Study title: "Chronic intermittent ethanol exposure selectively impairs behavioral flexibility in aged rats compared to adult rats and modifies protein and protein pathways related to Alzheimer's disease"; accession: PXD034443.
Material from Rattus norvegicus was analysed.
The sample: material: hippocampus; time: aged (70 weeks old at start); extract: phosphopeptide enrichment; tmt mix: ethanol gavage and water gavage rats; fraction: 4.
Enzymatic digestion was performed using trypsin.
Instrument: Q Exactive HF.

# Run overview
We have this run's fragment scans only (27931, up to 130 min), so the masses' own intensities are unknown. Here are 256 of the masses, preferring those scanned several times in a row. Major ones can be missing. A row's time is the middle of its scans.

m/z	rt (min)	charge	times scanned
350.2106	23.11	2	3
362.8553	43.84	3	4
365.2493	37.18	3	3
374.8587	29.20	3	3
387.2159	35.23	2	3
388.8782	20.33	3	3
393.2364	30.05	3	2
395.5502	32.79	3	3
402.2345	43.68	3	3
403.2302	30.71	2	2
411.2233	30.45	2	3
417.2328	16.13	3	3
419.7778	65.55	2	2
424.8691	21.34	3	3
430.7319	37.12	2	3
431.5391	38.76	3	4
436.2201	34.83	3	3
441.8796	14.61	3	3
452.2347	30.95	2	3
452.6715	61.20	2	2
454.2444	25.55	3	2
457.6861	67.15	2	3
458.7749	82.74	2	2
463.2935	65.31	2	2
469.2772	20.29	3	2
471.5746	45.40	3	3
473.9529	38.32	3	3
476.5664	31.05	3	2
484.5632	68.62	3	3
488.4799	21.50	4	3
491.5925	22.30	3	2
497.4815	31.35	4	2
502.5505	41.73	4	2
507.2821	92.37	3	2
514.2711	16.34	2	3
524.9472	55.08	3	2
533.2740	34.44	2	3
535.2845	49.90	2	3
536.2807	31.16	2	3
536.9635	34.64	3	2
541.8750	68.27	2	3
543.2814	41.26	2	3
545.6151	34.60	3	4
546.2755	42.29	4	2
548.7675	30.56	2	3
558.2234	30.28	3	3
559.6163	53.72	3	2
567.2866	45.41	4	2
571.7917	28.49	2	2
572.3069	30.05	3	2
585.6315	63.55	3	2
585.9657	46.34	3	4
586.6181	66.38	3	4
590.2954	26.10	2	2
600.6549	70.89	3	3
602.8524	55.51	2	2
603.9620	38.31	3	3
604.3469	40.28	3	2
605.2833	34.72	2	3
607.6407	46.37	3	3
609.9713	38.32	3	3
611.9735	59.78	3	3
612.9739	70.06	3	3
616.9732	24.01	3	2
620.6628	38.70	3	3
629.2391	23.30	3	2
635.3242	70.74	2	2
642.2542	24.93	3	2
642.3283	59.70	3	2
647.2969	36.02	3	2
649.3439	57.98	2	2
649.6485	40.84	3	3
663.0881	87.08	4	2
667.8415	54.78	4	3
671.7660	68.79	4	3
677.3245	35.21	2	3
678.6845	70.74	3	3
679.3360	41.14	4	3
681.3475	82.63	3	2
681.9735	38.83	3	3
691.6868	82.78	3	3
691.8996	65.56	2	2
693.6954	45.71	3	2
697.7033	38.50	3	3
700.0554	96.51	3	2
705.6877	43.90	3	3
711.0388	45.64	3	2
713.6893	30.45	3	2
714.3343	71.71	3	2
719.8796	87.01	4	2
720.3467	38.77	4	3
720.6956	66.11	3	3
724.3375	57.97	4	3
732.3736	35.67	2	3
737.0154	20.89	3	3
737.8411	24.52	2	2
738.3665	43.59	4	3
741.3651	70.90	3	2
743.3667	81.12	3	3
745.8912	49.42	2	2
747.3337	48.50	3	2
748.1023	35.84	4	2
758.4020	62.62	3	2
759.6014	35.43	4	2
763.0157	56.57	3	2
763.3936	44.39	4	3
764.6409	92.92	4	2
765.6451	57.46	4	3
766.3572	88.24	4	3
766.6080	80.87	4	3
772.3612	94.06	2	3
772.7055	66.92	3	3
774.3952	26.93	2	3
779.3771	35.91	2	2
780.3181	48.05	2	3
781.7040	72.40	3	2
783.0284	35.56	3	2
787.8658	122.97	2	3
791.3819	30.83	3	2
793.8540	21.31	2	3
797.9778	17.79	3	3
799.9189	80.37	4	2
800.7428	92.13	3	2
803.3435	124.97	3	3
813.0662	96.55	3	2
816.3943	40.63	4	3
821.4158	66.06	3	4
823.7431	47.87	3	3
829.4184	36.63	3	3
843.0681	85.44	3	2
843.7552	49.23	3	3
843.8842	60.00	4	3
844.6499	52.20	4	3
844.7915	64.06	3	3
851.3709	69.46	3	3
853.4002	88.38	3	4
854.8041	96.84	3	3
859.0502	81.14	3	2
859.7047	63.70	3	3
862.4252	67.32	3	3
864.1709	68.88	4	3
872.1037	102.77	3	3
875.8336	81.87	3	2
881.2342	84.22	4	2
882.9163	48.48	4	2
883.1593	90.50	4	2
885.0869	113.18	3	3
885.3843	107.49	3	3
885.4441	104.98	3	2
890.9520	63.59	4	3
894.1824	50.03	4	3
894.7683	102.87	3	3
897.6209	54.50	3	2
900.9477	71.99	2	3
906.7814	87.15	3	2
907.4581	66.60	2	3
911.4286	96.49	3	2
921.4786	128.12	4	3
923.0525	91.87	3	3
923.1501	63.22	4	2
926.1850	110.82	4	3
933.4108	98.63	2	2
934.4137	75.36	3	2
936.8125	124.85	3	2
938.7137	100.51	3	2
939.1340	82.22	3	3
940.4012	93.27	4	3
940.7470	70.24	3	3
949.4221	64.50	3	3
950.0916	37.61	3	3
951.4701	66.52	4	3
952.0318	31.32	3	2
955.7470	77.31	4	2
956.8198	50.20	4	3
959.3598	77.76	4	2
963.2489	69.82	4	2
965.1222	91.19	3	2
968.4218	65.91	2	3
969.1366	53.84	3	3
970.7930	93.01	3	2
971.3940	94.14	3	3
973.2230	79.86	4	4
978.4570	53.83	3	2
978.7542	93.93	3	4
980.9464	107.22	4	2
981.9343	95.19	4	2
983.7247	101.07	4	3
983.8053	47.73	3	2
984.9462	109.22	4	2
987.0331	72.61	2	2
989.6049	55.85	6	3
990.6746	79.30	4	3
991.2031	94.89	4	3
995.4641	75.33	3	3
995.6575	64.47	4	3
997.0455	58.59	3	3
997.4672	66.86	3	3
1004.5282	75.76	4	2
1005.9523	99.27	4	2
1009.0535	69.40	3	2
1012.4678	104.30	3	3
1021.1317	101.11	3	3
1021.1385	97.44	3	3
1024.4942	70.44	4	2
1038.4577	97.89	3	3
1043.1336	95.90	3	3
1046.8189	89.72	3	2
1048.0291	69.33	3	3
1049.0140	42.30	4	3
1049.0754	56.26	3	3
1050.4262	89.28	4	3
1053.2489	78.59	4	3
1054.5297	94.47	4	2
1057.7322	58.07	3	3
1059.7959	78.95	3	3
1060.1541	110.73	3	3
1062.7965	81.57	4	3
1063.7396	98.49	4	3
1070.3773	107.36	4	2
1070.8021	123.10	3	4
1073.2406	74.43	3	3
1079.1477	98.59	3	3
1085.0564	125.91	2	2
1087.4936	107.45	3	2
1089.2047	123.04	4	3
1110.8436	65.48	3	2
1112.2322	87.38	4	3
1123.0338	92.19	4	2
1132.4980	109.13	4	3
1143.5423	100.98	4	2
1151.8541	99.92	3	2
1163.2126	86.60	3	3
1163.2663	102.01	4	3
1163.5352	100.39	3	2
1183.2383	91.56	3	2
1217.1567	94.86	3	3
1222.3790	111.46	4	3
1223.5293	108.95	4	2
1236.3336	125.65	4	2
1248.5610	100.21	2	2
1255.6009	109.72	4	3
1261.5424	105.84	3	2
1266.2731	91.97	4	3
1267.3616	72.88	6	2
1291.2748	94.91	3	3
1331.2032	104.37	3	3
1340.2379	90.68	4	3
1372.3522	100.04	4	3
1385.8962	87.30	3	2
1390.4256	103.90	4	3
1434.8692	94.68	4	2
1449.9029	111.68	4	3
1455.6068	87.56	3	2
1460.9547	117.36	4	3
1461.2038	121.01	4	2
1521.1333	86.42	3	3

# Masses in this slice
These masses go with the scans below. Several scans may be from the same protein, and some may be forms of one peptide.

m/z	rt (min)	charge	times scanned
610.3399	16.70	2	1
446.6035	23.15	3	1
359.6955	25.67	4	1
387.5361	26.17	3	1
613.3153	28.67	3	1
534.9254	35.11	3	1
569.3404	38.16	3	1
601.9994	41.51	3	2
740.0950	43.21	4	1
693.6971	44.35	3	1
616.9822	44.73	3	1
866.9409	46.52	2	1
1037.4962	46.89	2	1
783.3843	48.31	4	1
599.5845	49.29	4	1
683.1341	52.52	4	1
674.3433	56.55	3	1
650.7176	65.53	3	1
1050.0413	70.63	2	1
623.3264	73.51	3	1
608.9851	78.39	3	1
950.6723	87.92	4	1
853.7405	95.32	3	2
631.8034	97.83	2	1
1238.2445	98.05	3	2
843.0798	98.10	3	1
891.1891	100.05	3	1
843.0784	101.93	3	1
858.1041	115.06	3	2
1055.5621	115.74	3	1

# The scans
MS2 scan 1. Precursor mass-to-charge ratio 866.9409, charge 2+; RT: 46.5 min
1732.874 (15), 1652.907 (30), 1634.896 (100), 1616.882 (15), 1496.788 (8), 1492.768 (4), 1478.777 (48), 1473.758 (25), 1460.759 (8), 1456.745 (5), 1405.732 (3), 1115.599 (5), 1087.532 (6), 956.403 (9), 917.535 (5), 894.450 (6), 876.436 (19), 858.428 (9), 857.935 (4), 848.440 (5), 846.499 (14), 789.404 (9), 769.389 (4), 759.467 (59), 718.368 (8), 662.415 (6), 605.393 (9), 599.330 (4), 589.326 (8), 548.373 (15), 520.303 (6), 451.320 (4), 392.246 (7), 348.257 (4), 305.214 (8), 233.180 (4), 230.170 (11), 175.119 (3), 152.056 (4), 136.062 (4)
First choice: [+304.2071]-SQS[+79.9663]EASPGGPK[+304.2071]
Match confidence: 99%
Fragment assignments: tag ion (305.214) | b1 (392.246) | y1 (451.320) | b2 (520.303) | y2 (548.373) | b3-H3PO4 (589.326) | y3 (605.393) | y4 (662.415) | b4-H3PO4 (718.368) | y5 (759.467) | b5-H3PO4 (789.404) | y6 (846.499) | precursor-H2O(2+) (857.935) | precursor-NH3(2+) (858.428) | b6-H3PO4 (876.436) | y7 (917.535) | b6-H2O (956.403) | b9-H3PO4 (1087.532) | y9-H3PO4 (1115.599) | precursor (1732.874)

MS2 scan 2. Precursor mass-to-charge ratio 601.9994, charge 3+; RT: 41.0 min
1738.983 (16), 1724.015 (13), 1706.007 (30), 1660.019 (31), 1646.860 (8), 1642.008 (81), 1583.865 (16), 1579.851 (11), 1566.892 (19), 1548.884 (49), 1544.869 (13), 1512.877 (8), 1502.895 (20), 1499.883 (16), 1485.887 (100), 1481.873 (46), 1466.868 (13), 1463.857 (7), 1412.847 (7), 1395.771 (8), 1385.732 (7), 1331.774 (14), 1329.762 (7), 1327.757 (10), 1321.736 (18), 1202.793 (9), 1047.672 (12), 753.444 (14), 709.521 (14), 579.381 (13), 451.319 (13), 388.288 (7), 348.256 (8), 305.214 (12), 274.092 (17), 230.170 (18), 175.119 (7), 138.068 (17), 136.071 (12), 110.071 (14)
First choice: [+304.2071]-K[+304.2071]M[+15.9949]S[+79.9663]SSGAK[+304.2071]
Match confidence: 80%
Alternative assignments: [+304.2071]-K[+304.2071]M[+15.9949]SSS[+79.9663]GAK[+304.2071], 5%; something unlisted, 15%
Too few site-determining ions to place the modification firmly.
Fragment assignments (best match): tag ion (305.214) | y1 (451.319) | y3 (579.381) | a1 (709.521) | y5 (753.444)

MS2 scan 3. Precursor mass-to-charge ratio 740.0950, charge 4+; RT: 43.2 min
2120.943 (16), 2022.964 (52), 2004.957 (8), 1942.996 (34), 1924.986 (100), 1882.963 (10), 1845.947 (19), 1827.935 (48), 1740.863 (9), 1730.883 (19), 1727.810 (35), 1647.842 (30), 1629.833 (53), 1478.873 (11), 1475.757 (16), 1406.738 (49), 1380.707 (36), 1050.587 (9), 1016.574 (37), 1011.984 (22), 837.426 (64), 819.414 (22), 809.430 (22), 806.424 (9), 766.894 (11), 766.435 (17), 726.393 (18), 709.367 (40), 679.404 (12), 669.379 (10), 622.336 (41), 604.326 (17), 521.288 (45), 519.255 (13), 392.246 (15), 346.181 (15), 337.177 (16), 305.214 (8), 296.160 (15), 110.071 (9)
First choice: [+304.2071]-SETSQPPTPGS[+79.9663]PSHS[+79.9663]PLHSGPRPR
Match confidence: 50%
Alternative assignments: [+304.2071]-SETSQPPT[+79.9663]PGSPSHS[+79.9663]PLHSGPRPR, 15%; [+304.2071]-SETSQPPTPGS[+79.9663]PS[+79.9663]HSPLHSGPRPR, 15%; [+304.2071]-SETSQPPT[+79.9663]PGSPS[+79.9663]HSPLHSGPRPR, 5%
Too few site-determining ions to place the modification firmly.
Fragment assignments (best match): H immonium (110.071) | int. PPT (296.160) | tag ion (305.214) | b1 (392.246) | b2 (521.288) | b3-H2O (604.326) | b3 (622.336) | y6 (669.379) | b4 (709.367) | a5 (809.430) | b5-H2O (819.414) | b5 (837.426) | y19-H3PO4(2+) (1011.984) | y9 (1016.574) | y13-H3PO4 (1406.738) | y16-H3PO4 (1727.810) | y19-H3PO4 (2022.964) | y19 (2120.943)

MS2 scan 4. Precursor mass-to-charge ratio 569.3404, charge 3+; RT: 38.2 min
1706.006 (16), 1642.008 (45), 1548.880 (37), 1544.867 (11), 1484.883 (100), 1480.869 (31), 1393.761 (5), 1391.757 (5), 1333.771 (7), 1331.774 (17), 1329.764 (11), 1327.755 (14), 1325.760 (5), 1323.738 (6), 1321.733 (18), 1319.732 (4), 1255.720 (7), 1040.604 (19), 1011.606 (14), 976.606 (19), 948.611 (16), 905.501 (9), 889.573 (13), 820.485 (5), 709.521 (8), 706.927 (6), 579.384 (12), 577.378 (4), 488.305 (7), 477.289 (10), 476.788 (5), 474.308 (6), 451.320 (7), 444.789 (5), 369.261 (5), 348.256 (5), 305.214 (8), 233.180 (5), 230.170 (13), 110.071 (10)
First choice: [+304.2071]-K[+304.2071]M[+15.9949]S[-18.0106]SSGAK[+304.2071]
Match confidence: 35%
Alternative assignments: something unlisted, 65%
Fragment assignments: tag ion (305.214) | b1(2+) (369.261) | y1 (451.320) | b3(2+) (477.289) | y3 (579.384) | a1 (709.521) | b3-CH4SO (889.573) | y7-CH4SO (905.501) | b4-CH4SO (976.606) | b4 (1040.604) | precursor (1706.006)

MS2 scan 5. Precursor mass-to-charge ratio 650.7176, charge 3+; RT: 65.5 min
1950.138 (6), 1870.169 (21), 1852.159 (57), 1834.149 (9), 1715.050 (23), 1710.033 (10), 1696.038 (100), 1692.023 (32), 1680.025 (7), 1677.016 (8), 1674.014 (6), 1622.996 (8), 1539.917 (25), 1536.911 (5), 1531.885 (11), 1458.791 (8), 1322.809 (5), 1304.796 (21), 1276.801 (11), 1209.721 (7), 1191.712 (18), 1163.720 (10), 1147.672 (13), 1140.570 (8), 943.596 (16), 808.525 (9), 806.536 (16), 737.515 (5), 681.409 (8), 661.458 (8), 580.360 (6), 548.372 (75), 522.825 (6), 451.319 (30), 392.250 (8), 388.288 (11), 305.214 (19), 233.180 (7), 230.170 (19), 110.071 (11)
First choice: [+304.2071]-K[+304.2071]S[+79.9663]HTFLPK[+304.2071]
Match confidence: 90%
Alternative assignments: [+304.2071]-K[+304.2071]SHT[+79.9663]FLPK[+304.2071], 5%
Too few site-determining ions to place the modification firmly.
Fragment assignments (best match): H immonium (110.071) | tag ion (305.214) | y1 (451.319) | b4-H3PO4(2+) (522.825) | y2 (548.372) | y3 (661.458) | b1 (737.515) | b2-H3PO4 (806.536) | y4 (808.525) | b3-H3PO4 (943.596) | b5-H3PO4 (1191.712) | b6-H3PO4 (1304.796) | precursor (1950.138)

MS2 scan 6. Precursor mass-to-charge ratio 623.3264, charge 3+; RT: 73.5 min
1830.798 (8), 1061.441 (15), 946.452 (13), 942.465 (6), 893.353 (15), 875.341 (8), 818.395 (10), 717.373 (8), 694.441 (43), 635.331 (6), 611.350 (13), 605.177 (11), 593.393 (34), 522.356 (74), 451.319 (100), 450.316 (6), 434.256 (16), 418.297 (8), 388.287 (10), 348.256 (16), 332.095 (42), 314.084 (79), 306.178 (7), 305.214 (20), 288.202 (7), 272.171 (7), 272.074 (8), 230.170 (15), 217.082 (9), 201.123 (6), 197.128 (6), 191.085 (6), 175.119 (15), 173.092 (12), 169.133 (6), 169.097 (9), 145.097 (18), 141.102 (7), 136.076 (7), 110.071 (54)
First choice: MSESLETDPAITAAK[+304.2071]
Match confidence: 90%
Fragment assignments: a2 (191.085) | tag ion (305.214) | y1 (451.319) | y2 (522.356) | y3 (593.393) | y4 (694.441) | b8-H2O (875.341) | b8 (893.353) | b10 (1061.441)

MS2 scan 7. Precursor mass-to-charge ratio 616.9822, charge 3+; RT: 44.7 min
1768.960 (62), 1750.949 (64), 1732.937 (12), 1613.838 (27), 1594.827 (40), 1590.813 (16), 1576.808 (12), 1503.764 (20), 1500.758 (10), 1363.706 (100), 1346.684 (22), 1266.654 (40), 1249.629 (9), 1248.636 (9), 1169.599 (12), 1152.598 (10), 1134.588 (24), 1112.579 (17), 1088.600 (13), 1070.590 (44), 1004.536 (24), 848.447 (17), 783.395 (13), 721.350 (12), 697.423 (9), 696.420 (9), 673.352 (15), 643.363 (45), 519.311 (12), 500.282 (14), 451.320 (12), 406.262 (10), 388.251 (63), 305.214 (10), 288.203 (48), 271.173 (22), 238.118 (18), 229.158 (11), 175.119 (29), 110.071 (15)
First choice: [+304.2071]-T[+79.9663]PPGPGTVDSQRPR
Match confidence: 90%
Fragment assignments: y1 (175.119) | tag ion (305.214) | y5 (643.363) | y13-H2O(2+) (673.352) | y10 (1112.579) | y11 (1169.599) | y12-H2O (1248.636) | y12-NH3 (1249.629) | y12 (1266.654) | y13-NH3 (1346.684) | y13 (1363.706)

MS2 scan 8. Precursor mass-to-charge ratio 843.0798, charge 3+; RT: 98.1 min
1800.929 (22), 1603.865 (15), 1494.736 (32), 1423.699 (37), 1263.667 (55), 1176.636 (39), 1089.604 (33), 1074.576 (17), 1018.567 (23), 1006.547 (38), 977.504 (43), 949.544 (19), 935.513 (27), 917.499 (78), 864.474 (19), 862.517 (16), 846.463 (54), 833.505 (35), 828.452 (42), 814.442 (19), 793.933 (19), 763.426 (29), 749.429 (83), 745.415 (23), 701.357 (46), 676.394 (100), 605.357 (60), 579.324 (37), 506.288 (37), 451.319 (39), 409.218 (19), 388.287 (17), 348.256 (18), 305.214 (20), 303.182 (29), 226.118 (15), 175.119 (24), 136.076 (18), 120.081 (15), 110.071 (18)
First choice: [+304.2071]-SNVASTAAC[+57.0215]SSAS[+79.9663]SLGLGLAYR
Match confidence: 90%
Alternative assignments: [+304.2071]-SNVASTAAC[+57.0215]SSASS[+79.9663]LGLGLAYR, 5%
Too few site-determining ions to place the modification firmly.
Fragment assignments (best match): Y immonium (136.076) | y1 (175.119) | tag ion (305.214) | y3 (409.218) | b2 (506.288) | y5 (579.324) | b3 (605.357) | b4 (676.394) | b5-H2O (745.415) | y7 (749.429) | b5 (763.426) | b6-H2O (846.463) | y8 (862.517) | b6 (864.474) | b7-H2O (917.499) | b7 (935.513) | y9 (949.544) | b8 (1006.547) | y10-H3PO4 (1018.567) | y11-H3PO4 (1089.604) | y12-H3PO4 (1176.636) | y13-H3PO4 (1263.667) | y14-H3PO4 (1423.699) | y15-H3PO4 (1494.736)

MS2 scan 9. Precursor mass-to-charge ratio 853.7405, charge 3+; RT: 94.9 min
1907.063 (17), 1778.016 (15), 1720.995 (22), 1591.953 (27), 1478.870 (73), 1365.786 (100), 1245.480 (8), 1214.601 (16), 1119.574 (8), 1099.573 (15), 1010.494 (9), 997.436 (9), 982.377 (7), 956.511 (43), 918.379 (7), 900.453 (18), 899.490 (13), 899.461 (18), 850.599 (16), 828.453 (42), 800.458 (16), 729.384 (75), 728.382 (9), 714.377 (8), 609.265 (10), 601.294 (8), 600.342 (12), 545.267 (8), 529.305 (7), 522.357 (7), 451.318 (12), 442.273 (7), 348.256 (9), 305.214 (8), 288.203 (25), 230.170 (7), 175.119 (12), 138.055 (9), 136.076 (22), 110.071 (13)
First choice: [+304.2071]-HSAEVAGYQDSIGQLES[+79.9663]DLR
Match confidence: 99%
Fragment assignments: H immonium (110.071) | Y immonium (136.076) | y1 (175.119) | y2 (288.203) | tag ion (305.214) | b1 (442.273) | b2 (529.305) | b3 (600.342) | y5-H3PO4 (601.294) | y6-H3PO4 (714.377) | b4 (729.384) | a5 (800.458) | b5 (828.453) | y8-H3PO4 (899.461) | b6 (899.490) | b7 (956.511) | y8 (997.436) | y10-H3PO4 (1099.573) | b8 (1119.574) | y11-H3PO4 (1214.601)

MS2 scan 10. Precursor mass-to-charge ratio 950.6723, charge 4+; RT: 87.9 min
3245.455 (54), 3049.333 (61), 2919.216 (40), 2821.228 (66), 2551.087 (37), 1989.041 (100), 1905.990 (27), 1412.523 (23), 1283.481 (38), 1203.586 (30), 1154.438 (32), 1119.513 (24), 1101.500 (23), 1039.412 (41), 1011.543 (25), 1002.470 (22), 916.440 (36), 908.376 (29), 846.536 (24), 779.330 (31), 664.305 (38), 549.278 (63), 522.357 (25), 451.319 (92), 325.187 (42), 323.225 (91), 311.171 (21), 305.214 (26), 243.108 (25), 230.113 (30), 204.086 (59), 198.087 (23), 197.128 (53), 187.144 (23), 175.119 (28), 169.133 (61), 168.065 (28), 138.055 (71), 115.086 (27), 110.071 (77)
First choice: [+304.2071]-IT[+79.9663]QNPVIN[+0.9840]GNVALSDGHSNAEEDMEDDTSWR
Match confidence: 65%
Alternative assignments: [+304.2071]-IT[+79.9663]QN[+0.9840]PVINGNVALSDGHSNAEEDMEDDTSWR, 10%; [+304.2071]-IT[+79.9663]QNPVINGN[+0.9840]VALSDGHSNAEEDMEDDTSWR, 5%; something unlisted, 20%
Fragment assignments (best match): H immonium (110.071) | y1 (175.119) | tag ion (305.214) | int. NPV (311.171) | y4 (549.278) | y5 (664.305) | y6 (779.330) | y7 (908.376) | y8 (1039.412) | y9 (1154.438) | y10 (1283.481) | y11 (1412.523)

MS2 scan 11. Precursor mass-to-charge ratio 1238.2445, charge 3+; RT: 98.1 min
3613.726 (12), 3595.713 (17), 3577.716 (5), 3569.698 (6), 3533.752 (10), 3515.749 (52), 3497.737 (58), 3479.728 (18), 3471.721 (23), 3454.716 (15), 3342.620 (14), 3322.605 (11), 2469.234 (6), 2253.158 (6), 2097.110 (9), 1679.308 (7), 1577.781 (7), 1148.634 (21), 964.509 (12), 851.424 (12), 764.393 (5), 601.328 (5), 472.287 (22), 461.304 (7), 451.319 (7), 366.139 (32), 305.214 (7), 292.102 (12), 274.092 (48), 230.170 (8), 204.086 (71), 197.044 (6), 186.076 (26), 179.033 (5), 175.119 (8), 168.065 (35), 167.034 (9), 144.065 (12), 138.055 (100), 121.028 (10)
First choice: [+304.2071]-GVTS[+79.9663]NTSDSESS[+79.9663]SK[+304.2071]GQEDAILSYEPVTR
Match confidence: 15%
Alternative assignments: [+304.2071]-GVT[+79.9663]SNTSDSESS[+79.9663]SK[+304.2071]GQEDAILSYEPVTR, 10%; [+304.2071]-GVTS[+79.9663]NTSDSES[+79.9663]SSK[+304.2071]GQEDAILSYEPVTR, 10%; [+304.2071]-GVTS[+79.9663]NTSDS[+79.9663]ESSSK[+304.2071]GQEDAILSYEPVTR, 5%; something unlisted, 60%
Too few site-determining ions to place the modification firmly.
Fragment assignments (best match): y1 (175.119) | tag ion (305.214) | b2 (461.304) | y4 (472.287) | y5 (601.328) | y6 (764.393) | y7 (851.424) | y8 (964.509) | y10 (1148.634) | y14 (1577.781) | y16 (2097.110) | y18-H3PO4 (2253.158) | y20-H3PO4 (2469.234)

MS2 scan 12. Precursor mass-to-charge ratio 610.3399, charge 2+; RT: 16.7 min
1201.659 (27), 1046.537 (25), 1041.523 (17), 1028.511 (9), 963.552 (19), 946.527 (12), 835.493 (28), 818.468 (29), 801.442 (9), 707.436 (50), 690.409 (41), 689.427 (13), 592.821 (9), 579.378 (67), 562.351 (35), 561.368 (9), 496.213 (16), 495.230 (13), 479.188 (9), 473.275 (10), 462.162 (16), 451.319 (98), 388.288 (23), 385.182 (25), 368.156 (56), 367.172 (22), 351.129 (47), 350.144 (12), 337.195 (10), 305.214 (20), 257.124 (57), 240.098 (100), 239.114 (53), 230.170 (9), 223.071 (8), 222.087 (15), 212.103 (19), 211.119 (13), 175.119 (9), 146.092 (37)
First choice: QQQQQQK[+304.2071]
Match confidence: 99%
Fragment assignments: b2-H2O (239.114) | b2-NH3 (240.098) | b2 (257.124) | tag ion (305.214) | b3-H2O (367.172) | b3-NH3 (368.156) | b3 (385.182) | y1 (451.319) | b4-H2O (495.230) | b4-NH3 (496.213) | y2-H2O (561.368) | y2-NH3 (562.351) | y2 (579.378) | y3-H2O (689.427) | y3-NH3 (690.409) | y3 (707.436) | y4-NH3 (818.468) | y4 (835.493) | y5-NH3 (946.527) | y5 (963.552)

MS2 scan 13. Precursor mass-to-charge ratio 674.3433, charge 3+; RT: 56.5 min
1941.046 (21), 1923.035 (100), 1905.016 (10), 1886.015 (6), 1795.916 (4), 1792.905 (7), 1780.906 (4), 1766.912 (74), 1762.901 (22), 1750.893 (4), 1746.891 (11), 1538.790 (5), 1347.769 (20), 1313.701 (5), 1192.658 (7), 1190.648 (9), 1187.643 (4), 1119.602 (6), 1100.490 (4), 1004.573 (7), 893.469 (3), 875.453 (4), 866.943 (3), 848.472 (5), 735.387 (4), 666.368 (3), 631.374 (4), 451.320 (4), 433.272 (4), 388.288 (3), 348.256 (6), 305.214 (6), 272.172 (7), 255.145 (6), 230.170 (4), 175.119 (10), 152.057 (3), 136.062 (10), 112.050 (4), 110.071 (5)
First choice: [+304.2071]-QLEEDRLS[+79.9663]GHSLPR
Match confidence: 85%
Alternative assignments: something unlisted, 15%
Fragment assignments: H immonium (110.071) | y1 (175.119) | y2-NH3 (255.145) | y2 (272.172) | tag ion (305.214) | b1 (433.272) | y6 (666.368) | y7-H3PO4 (735.387) | y8-H3PO4 (848.472) | y9-H3PO4 (1004.573) | y10-H3PO4 (1119.602) | b11-H3PO4 (1538.790)

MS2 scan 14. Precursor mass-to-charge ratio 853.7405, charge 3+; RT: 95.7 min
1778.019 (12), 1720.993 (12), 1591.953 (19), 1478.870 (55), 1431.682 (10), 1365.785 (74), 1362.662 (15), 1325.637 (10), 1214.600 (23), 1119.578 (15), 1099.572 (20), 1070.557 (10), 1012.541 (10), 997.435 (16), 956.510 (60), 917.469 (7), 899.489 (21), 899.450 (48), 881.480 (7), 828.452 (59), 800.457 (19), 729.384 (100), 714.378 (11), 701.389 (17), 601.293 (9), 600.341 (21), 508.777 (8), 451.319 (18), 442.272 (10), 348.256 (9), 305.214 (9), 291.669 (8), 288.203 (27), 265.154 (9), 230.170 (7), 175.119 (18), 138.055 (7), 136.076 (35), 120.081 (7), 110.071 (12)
The same precursor as scan 9. The peaks in common include that scan's b4, b5, b6, b7, b8, y1, y2 and y8.
First choice: [+304.2071]-HSAEVAGYQDSIGQLES[+79.9663]DLR
Match confidence: 99%
Fragment assignments: H immonium (110.071) | Y immonium (136.076) | y1 (175.119) | b2(2+) (265.154) | y2 (288.203) | b3-H2O(2+) (291.669) | tag ion (305.214) | b1 (442.272) | b3 (600.341) | y5-H3PO4 (601.293) | a4 (701.389) | y6-H3PO4 (714.378) | b4 (729.384) | a5 (800.457) | b5 (828.452) | b6-H2O (881.480) | y8-H3PO4 (899.450) | b6 (899.489) | b7 (956.510) | y8 (997.435) | y9-H3PO4 (1012.541) | y10-H3PO4 (1099.572) | b8 (1119.578) | y11-H3PO4 (1214.600) | b10 (1362.662) | b11-H2O (1431.682)

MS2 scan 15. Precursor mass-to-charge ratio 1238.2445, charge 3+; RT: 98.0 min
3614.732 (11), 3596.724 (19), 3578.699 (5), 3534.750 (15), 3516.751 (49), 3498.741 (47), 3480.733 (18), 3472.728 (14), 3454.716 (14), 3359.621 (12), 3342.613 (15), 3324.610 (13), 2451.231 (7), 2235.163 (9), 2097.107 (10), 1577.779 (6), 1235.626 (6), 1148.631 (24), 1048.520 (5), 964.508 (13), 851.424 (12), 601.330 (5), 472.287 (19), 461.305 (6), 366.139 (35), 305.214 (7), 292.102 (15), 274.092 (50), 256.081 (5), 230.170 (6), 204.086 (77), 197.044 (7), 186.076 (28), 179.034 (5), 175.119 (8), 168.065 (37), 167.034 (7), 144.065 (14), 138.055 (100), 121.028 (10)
First choice: [+304.2071]-GVTS[+79.9663]NTSDSESS[+79.9663]SK[+304.2071]GQEDAILSYEPVTR
Match confidence: 10%
Alternative assignments: [+304.2071]-GVTS[+79.9663]NTSDS[+79.9663]ESSSK[+304.2071]GQEDAILSYEPVTR, 10%; [+304.2071]-GVTS[+79.9663]NTSDSES[+79.9663]SSK[+304.2071]GQEDAILSYEPVTR, 10%; [+304.2071]-GVT[+79.9663]SNTSDSESS[+79.9663]SK[+304.2071]GQEDAILSYEPVTR, 5%; something unlisted, 65%
Too few site-determining ions to place the modification firmly.
Fragment assignments (best match): y1 (175.119) | tag ion (305.214) | b2 (461.305) | y4 (472.287) | y5 (601.330) | y7 (851.424) | y8 (964.508) | b8-H3PO4 (1048.520) | y10 (1148.631) | y14 (1577.779) | y16 (2097.107)

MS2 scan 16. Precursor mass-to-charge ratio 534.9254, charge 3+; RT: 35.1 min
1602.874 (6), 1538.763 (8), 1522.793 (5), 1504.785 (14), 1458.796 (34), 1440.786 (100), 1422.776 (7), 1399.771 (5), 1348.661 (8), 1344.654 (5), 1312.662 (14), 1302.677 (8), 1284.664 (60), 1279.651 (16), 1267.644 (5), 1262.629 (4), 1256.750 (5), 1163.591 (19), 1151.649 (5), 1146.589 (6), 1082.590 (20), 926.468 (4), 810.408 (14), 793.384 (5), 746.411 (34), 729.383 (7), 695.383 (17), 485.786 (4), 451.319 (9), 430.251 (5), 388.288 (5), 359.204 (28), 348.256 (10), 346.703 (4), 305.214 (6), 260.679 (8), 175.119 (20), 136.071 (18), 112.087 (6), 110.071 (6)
First choice: [+304.2071]-SRM[+15.9949]DLPGS[+79.9663]PSR
Match confidence: 90%
Fragment assignments: R-NH3 immonium (112.087) | y1 (175.119) | tag ion (305.214) | y3 (359.204) | b3 (695.383) | b4-CH4SO (746.411) | b4-NH3 (793.384) | b4 (810.408) | b8-H3PO4 (1146.589)

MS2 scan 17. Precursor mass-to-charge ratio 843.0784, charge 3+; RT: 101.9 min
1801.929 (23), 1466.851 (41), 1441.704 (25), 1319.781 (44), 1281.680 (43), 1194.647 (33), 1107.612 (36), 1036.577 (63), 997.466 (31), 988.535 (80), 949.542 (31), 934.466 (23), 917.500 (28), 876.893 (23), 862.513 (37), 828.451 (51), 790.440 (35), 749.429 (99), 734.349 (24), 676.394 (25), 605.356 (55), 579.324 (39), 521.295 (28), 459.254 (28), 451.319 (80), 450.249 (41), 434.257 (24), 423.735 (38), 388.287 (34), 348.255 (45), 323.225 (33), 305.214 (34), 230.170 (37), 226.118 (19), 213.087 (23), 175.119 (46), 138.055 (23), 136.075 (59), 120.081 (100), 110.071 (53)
The same precursor as scan 8, but 4 min later. A modification may sit on another residue here, which would move the fragments between the two sites. Shared peaks include scan 8's b3, b4, y1, y5, y7, y8 and y9.
First choice: [+304.2071]-SNVAS[+79.9663]TAAC[+57.0215]SSASSLGLGLAYR
Match confidence: 95%
Fragment assignments: Y immonium (136.075) | y1 (175.119) | tag ion (305.214) | y5 (579.324) | b3 (605.356) | b4 (676.394) | y7 (749.429) | y8 (862.513) | b7-H3PO4 (917.500) | y9 (949.542) | b8-H3PO4 (988.535) | b7-H2O (997.466) | y10 (1036.577) | y11 (1107.612) | y12 (1194.647) | y13 (1281.680) | y14 (1441.704)

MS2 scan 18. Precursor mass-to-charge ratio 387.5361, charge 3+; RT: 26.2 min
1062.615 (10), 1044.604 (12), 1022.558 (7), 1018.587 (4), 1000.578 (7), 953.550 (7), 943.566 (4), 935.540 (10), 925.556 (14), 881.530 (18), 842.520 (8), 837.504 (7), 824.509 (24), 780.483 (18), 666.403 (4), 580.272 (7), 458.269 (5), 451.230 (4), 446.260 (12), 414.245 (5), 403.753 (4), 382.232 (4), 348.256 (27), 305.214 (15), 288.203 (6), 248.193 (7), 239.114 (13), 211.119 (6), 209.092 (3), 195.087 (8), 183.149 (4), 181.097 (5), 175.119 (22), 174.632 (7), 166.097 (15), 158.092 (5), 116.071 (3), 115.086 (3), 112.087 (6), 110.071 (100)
First choice: no confident match

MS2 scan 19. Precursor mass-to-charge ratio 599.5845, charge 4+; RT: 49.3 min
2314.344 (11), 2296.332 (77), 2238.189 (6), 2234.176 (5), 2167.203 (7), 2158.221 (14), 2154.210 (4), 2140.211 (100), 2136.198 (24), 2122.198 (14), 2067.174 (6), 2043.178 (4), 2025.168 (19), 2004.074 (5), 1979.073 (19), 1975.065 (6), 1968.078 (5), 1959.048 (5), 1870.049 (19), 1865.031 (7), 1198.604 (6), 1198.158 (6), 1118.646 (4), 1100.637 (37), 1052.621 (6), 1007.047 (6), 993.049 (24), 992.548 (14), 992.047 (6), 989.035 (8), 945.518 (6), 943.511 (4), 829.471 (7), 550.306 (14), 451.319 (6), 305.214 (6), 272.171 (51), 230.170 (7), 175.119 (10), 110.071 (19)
First choice: [+304.2071]-GK[+304.2071]EELSASGK[+304.2071]GS[+79.9663]PR
Match confidence: 50%
Alternative assignments: [+304.2071]-GK[+304.2071]EELSAS[+79.9663]GK[+304.2071]GSPR, 5%; [+304.2071]-GK[+304.2071]EELS[+79.9663]ASGK[+304.2071]GSPR, 5%; something unlisted, 40%
Too few site-determining ions to place the modification firmly.
Fragment assignments (best match): y1 (175.119) | y2 (272.171) | tag ion (305.214) | b4 (1052.621) | precursor(2+) (1198.158)

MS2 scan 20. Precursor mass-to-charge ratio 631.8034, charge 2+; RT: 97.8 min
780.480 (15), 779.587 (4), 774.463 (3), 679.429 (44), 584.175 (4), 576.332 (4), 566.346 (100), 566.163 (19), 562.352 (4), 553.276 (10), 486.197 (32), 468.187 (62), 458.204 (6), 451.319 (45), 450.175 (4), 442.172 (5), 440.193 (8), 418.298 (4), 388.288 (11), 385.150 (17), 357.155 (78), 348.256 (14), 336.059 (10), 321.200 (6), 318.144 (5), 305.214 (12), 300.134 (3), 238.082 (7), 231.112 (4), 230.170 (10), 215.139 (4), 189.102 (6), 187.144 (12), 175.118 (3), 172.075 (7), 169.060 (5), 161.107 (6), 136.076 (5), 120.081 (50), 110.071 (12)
First choice: unidentified

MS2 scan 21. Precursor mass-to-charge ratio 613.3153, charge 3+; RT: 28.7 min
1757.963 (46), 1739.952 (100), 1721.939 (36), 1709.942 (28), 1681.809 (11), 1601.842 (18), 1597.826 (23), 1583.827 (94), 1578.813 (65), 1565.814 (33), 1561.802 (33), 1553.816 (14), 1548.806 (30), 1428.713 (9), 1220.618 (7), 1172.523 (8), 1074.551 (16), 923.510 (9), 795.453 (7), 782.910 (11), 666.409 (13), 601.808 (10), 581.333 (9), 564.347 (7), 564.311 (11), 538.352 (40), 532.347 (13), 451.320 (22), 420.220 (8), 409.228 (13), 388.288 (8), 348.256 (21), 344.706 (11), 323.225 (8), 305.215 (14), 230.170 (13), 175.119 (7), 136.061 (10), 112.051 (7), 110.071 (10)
First choice: [+304.2071]-RASS[+79.9663]EGAEQSK[+304.2071]
Match confidence: 70%
Alternative assignments: [+304.2071]-RAS[+79.9663]SEGAEQSK[+304.2071], 25%
Too few site-determining ions to place the modification firmly.
Fragment assignments (best match): tag ion (305.215) | b4-H3PO4(2+) (344.706) | b5-H3PO4(2+) (409.228) | y1 (451.320) | b2 (532.347) | y2 (538.352) | b9-H3PO4(2+) (601.808) | y3 (666.409) | y4 (795.453) | y6 (923.510) | b8-H3PO4 (1074.551) | b8 (1172.523)

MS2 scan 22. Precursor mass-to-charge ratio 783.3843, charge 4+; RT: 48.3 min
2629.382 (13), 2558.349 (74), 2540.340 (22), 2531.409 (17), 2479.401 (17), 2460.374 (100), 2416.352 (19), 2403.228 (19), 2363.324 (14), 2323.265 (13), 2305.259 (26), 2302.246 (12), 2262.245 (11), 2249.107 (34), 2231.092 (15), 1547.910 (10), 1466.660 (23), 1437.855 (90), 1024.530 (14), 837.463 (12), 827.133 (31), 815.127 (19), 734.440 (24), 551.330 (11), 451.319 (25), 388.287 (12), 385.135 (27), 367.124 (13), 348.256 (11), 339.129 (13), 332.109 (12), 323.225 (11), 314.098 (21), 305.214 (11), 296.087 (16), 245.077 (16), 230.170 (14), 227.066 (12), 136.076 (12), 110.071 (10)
First choice: unknown

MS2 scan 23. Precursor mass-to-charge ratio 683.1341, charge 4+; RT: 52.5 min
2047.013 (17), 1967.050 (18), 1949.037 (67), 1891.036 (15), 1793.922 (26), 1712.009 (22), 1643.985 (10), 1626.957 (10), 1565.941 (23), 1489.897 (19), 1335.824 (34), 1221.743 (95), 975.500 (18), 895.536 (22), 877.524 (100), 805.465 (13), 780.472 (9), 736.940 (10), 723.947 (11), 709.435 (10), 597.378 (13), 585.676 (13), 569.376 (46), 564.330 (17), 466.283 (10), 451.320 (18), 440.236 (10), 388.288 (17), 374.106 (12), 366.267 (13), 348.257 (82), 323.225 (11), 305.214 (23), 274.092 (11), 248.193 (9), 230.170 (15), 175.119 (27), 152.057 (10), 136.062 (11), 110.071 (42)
First choice: not identified

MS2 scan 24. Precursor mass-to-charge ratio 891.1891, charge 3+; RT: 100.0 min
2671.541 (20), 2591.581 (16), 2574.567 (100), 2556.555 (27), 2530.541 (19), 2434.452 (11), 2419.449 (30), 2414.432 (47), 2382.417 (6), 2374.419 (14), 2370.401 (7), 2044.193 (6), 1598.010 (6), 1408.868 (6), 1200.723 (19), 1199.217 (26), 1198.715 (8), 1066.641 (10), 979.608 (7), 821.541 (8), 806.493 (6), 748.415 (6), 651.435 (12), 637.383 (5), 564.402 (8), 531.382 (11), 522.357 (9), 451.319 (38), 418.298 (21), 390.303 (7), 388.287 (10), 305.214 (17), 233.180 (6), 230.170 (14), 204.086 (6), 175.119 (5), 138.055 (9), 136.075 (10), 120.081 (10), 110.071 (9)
First choice: [+304.2071]-ILSSTTS[+79.9663]K[+304.2071]VSSAGLSLK[+304.2071]
Match confidence: 60%
Alternative assignments: [+304.2071]-ILSSTT[+79.9663]SK[+304.2071]VSSAGLSLK[+304.2071], 30%; something unlisted, 10%
Too few site-determining ions to place the modification firmly.
Fragment assignments (best match): tag ion (305.214) | a1 (390.303) | b1 (418.298) | y1 (451.319) | b2 (531.382) | y2 (564.402) | y3 (651.435) | b5 (806.493) | y5 (821.541) | y7 (979.608) | y8 (1066.641) | b8-H3PO4 (1408.868) | y10 (1598.010) | precursor (2671.541)

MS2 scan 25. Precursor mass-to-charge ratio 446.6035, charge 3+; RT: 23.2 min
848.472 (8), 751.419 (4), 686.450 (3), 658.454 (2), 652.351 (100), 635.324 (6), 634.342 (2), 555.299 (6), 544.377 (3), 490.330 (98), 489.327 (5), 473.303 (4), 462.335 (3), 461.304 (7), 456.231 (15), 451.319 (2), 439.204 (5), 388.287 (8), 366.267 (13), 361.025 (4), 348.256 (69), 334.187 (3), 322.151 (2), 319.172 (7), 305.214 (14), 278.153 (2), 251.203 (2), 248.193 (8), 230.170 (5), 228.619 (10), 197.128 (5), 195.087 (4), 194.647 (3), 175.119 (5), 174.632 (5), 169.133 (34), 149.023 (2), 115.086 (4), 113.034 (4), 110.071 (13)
First choice: GK[+304.2071]PVPVHGSR
Match confidence: 99%
Fragment assignments: H immonium (110.071) | int. PV-CO (169.133) | y1 (175.119) | int. HG (195.087) | int. PV (197.128) | y4(2+) (228.619) | y5(2+) (278.153) | tag ion (305.214) | y3 (319.172) | int. PVH (334.187) | y4-NH3 (439.204) | y4 (456.231) | a2 (462.335) | b2-NH3 (473.303) | b2 (490.330) | y5 (555.299) | y6-H2O (634.342) | y6-NH3 (635.324) | y6 (652.351) | a4 (658.454) | b4 (686.450) | y7 (751.419) | y8 (848.472)

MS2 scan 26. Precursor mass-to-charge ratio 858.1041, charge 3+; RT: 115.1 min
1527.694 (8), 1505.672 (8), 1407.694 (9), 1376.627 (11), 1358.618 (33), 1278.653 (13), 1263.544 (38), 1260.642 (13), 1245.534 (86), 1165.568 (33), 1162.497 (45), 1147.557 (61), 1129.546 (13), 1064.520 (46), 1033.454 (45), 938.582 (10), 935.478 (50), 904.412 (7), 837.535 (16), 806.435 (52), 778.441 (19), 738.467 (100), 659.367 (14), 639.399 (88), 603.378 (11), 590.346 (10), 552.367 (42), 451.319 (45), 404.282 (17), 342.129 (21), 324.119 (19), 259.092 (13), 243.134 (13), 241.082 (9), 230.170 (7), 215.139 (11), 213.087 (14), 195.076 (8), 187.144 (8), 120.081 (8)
First choice: [+304.2071]-VGES[+79.9663]FEETLEETVVSTK[+304.2071]
Match confidence: 99%
Fragment assignments: F immonium (120.081) | int. TL-CO (187.144) | int. TL (215.139) | int. EE-H2O (241.082) | int. LE (243.134) | int. EE (259.092) | b1 (404.282) | y1 (451.319) | y2 (552.367) | b3 (590.346) | y3 (639.399) | b4-H3PO4 (659.367) | y4 (738.467) | b5-H3PO4 (806.435) | y5 (837.535) | b5 (904.412) | b6-H3PO4 (935.478) | y6 (938.582) | b6 (1033.454) | b7-H3PO4 (1064.520) | b7 (1162.497) | b8-H3PO4 (1165.568) | b8-H2O (1245.534) | b8 (1263.544) | b9-H3PO4 (1278.653) | b9-H2O (1358.618) | b9 (1376.627) | b10-H3PO4 (1407.694) | b10 (1505.672)

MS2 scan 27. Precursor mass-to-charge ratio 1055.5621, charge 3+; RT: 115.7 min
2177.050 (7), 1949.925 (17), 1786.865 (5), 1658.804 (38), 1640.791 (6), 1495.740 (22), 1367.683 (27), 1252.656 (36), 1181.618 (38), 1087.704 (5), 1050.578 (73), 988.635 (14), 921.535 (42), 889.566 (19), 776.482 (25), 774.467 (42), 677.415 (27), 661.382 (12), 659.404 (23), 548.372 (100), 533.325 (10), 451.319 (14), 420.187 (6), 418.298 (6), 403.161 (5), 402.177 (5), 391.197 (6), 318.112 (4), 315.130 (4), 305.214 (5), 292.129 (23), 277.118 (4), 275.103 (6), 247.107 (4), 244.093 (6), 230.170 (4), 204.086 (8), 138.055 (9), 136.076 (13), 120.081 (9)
First choice: [+304.2071]-LDQLFEMADQYQYQVVLVEPK[+304.2071]
Match confidence: 99%
Fragment assignments: F immonium (120.081) | Y immonium (136.076) | int. DQ (244.093) | int. FE (277.118) | int. QY (292.129) | tag ion (305.214) | int. ADQ (315.130) | int. MAD (318.112) | int. YQV (391.197) | b1 (418.298) | int. QYQ (420.187) | y1 (451.319) | b2 (533.325) | y2 (548.372) | y3-H2O (659.404) | b3 (661.382) | y3 (677.415) | b4 (774.467) | y4 (776.482) | y5 (889.566) | b5 (921.535) | y6 (988.635) | b6 (1050.578) | y7 (1087.704) | b7 (1181.618) | b8 (1252.656) | b9 (1367.683) | b10 (1495.740) | b11-H2O (1640.791) | b11 (1658.804) | b12 (1786.865) | b13 (1949.925) | b15 (2177.050)

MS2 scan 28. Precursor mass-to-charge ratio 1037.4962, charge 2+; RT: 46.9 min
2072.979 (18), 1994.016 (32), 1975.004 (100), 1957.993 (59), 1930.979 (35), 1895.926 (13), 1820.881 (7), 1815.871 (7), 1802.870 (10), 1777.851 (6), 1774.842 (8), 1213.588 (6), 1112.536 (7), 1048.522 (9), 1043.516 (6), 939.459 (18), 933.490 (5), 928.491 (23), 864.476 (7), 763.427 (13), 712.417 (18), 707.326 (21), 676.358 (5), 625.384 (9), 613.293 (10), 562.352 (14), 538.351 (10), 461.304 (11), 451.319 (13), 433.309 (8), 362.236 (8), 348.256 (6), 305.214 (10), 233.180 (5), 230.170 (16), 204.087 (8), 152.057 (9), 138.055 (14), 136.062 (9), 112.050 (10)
First choice: [+304.2071]-GVTSNTS[+79.9663]DSESSSK[+304.2071]
Match confidence: 99%
Fragment assignments: tag ion (305.214) | b1 (362.236) | a2 (433.309) | y1 (451.319) | b2 (461.304) | y2 (538.351) | b3 (562.352) | y3 (625.384) | y4 (712.417) | b5 (763.427) | b6 (864.476) | y6 (928.491) | b7-H3PO4 (933.490) | y7 (1043.516) | b8-H3PO4 (1048.522) | y8-H3PO4 (1112.536) | y9-H3PO4 (1213.588)

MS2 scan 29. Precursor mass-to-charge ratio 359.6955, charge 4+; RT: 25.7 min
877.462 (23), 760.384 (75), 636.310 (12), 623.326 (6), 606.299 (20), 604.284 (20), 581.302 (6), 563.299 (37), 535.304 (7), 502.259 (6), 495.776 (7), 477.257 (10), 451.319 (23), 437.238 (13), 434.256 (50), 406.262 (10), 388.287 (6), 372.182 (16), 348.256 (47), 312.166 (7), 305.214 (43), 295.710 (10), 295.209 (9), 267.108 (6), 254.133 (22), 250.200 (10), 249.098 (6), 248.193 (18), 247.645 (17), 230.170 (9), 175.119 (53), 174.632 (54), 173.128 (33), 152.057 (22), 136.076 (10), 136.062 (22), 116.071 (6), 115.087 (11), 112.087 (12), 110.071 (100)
First choice: [+304.2071]-EEIHEYRR
Match confidence: 99%
Fragment assignments: H immonium (110.071) | R-NH3 immonium (112.087) | Y immonium (136.076) | y1 (175.119) | y3(2+) (247.645) | int. HE-H2O (249.098) | y5(3+) (254.133) | int. HE (267.108) | tag ion (305.214) | y4(2+) (312.166) | y5-NH3(2+) (372.182) | a1 (406.262) | b1 (434.256) | y6(2+) (437.238) | y3-NH3 (477.257) | a2 (535.304) | b2 (563.299) | y4-NH3 (606.299) | y4 (623.326) | y5 (760.384)

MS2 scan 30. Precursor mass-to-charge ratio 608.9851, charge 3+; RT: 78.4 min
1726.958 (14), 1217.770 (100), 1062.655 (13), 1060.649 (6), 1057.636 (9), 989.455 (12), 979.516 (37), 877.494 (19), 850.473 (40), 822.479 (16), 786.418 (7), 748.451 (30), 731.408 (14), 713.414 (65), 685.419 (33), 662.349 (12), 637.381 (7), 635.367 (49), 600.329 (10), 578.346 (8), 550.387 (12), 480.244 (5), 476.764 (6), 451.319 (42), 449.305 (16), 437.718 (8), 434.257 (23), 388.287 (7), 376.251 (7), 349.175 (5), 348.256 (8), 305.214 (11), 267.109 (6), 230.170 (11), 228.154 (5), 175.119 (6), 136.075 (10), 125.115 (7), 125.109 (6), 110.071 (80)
First choice: no reliable match

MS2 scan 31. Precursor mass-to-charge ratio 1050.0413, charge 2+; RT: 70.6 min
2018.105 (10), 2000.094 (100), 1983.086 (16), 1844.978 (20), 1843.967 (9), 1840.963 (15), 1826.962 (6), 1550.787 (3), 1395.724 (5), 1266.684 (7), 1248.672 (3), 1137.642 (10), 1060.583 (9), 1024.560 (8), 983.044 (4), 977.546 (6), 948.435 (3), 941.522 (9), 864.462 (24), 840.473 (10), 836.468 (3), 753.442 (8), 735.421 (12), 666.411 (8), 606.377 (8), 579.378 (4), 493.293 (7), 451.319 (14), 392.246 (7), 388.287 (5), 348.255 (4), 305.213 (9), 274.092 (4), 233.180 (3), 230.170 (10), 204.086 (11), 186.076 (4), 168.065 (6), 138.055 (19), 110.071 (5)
First choice: [+304.2071]-STIEEIT[+79.9663]TSSSQK[+304.2071]
Match confidence: 98%
Fragment assignments: tag ion (305.213) | b1 (392.246) | y1 (451.319) | b2 (493.293) | y2 (579.378) | b3 (606.377) | y3 (666.411) | b4 (735.421) | y4 (753.442) | a5 (836.468) | y5 (840.473) | b5 (864.462) | y6 (941.522) | b6 (977.546) | y7-H3PO4 (1024.560) | b7-H3PO4 (1060.583) | y8-H3PO4 (1137.642) | b9-H3PO4 (1248.672) | y9-H3PO4 (1266.684) | y10-H3PO4 (1395.724) | b12-H3PO4 (1550.787)

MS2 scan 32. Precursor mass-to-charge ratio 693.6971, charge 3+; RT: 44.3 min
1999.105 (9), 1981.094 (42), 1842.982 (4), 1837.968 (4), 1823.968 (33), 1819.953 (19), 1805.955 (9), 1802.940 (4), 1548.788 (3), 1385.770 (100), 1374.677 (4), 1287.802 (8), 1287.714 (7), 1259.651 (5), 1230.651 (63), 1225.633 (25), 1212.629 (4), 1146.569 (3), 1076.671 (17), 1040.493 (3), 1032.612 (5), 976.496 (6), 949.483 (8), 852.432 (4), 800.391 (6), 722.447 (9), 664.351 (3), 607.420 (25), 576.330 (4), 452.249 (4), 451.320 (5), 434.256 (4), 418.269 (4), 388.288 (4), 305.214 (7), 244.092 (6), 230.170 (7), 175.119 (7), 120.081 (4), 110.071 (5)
First choice: unknown

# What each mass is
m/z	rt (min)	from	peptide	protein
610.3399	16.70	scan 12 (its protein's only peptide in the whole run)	QQQQQQK[+304.2071]	Usp7 (or a close relative) (rests on one peptide)
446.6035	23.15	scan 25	GK[+304.2071]PVPVHGSR	Cnp
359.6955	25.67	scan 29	[+304.2071]-EEIHEYRR	Ina
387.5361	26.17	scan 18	unassigned	-
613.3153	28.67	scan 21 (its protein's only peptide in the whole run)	[+304.2071]-RASS[+79.9663]EGAEQSK[+304.2071] (site uncertain)	Bin2 (rests on one peptide)
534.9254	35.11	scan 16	[+304.2071]-SRM[+15.9949]DLPGS[+79.9663]PSR	Ttbk1
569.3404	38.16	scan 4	[+304.2071]-K[+304.2071]M[+15.9949]S[-18.0106]SSGAK[+304.2071] (only a guess)	Cnp, if the peptide is right
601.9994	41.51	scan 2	[+304.2071]-K[+304.2071]M[+15.9949]S[+79.9663]SSGAK[+304.2071] (site uncertain)	Cnp
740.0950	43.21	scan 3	[+304.2071]-SETSQPPTPGS[+79.9663]PSHS[+79.9663]PLHSGPRPR (site uncertain)	Ttbk1
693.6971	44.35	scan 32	unassigned	-
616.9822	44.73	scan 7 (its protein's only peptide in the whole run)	[+304.2071]-T[+79.9663]PPGPGTVDSQRPR	Tanc1 (rests on one peptide)
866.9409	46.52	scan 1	[+304.2071]-SQS[+79.9663]EASPGGPK[+304.2071]	Ttbk1
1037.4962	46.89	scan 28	[+304.2071]-GVTSNTS[+79.9663]DSESSSK[+304.2071]	Dlg3
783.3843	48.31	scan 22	unassigned	-
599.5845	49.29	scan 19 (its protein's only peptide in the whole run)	[+304.2071]-GK[+304.2071]EELSASGK[+304.2071]GS[+79.9663]PR (only a guess)	Aifm3, if the peptide is right (rests on one peptide)
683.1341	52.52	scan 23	unassigned	-
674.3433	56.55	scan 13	[+304.2071]-QLEEDRLS[+79.9663]GHSLPR	Ttbk1
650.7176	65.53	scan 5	[+304.2071]-K[+304.2071]S[+79.9663]HTFLPK[+304.2071] (site uncertain)	Cnp
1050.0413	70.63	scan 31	[+304.2071]-STIEEIT[+79.9663]TSSSQK[+304.2071]	Ina
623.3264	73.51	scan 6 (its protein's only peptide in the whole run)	MSESLETDPAITAAK[+304.2071]	Rab3c (rests on one peptide)
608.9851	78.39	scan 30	unassigned	-
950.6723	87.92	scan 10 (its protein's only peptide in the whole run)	[+304.2071]-IT[+79.9663]QNPVIN[+0.9840]GNVALSDGHSNAEEDMEDDTSWR (uncertain)	Usp7, if the peptide is right (rests on one peptide)
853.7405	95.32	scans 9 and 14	[+304.2071]-HSAEVAGYQDSIGQLES[+79.9663]DLR	Ina
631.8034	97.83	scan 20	unassigned	-
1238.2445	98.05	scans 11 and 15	[+304.2071]-GVTS[+79.9663]NTSDSESS[+79.9663]SK[+304.2071]GQEDAILSYEPVTR (only a guess)	Dlg3, if the peptide is right
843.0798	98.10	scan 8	[+304.2071]-SNVASTAAC[+57.0215]SSAS[+79.9663]SLGLGLAYR (site uncertain)	Ina
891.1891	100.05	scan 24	[+304.2071]-ILSSTTS[+79.9663]K[+304.2071]VSSAGLSLK[+304.2071] (site uncertain)	Ina
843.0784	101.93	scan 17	[+304.2071]-SNVAS[+79.9663]TAAC[+57.0215]SSASSLGLGLAYR	Ina
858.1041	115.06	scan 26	[+304.2071]-VGES[+79.9663]FEETLEETVVSTK[+304.2071]	Ina
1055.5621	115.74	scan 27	[+304.2071]-LDQLFEMADQYQYQVVLVEPK[+304.2071]	Cnp

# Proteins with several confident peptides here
- Scans 1, 3, 13 and 16: 4 peptides of non-specific serine/threonine protein kinase (Ttbk1, A0A8I5ZQS3). These scans cover residues 477-487, 628-651, 663-676 and 1361-1371 of its 1400 residues.
- Scans 2, 5, 25 and 27: 4 peptides of 2',3'-cyclic-nucleotide 3'-phosphodiesterase (Cnp, P13233). These scans cover residues 8-15, 20-27, 130-150 and 400-409 of its 420 residues. Scan 4 may belong here too.
- Scans 8, 9, 14, 17, 24, 26, 29 and 31: 6 peptides of Alpha-internexin (Ina, P23565). These scans cover residues 46-67, 310-317, 347-366, 431-447, 471-487 and 492-504 of its 505 residues.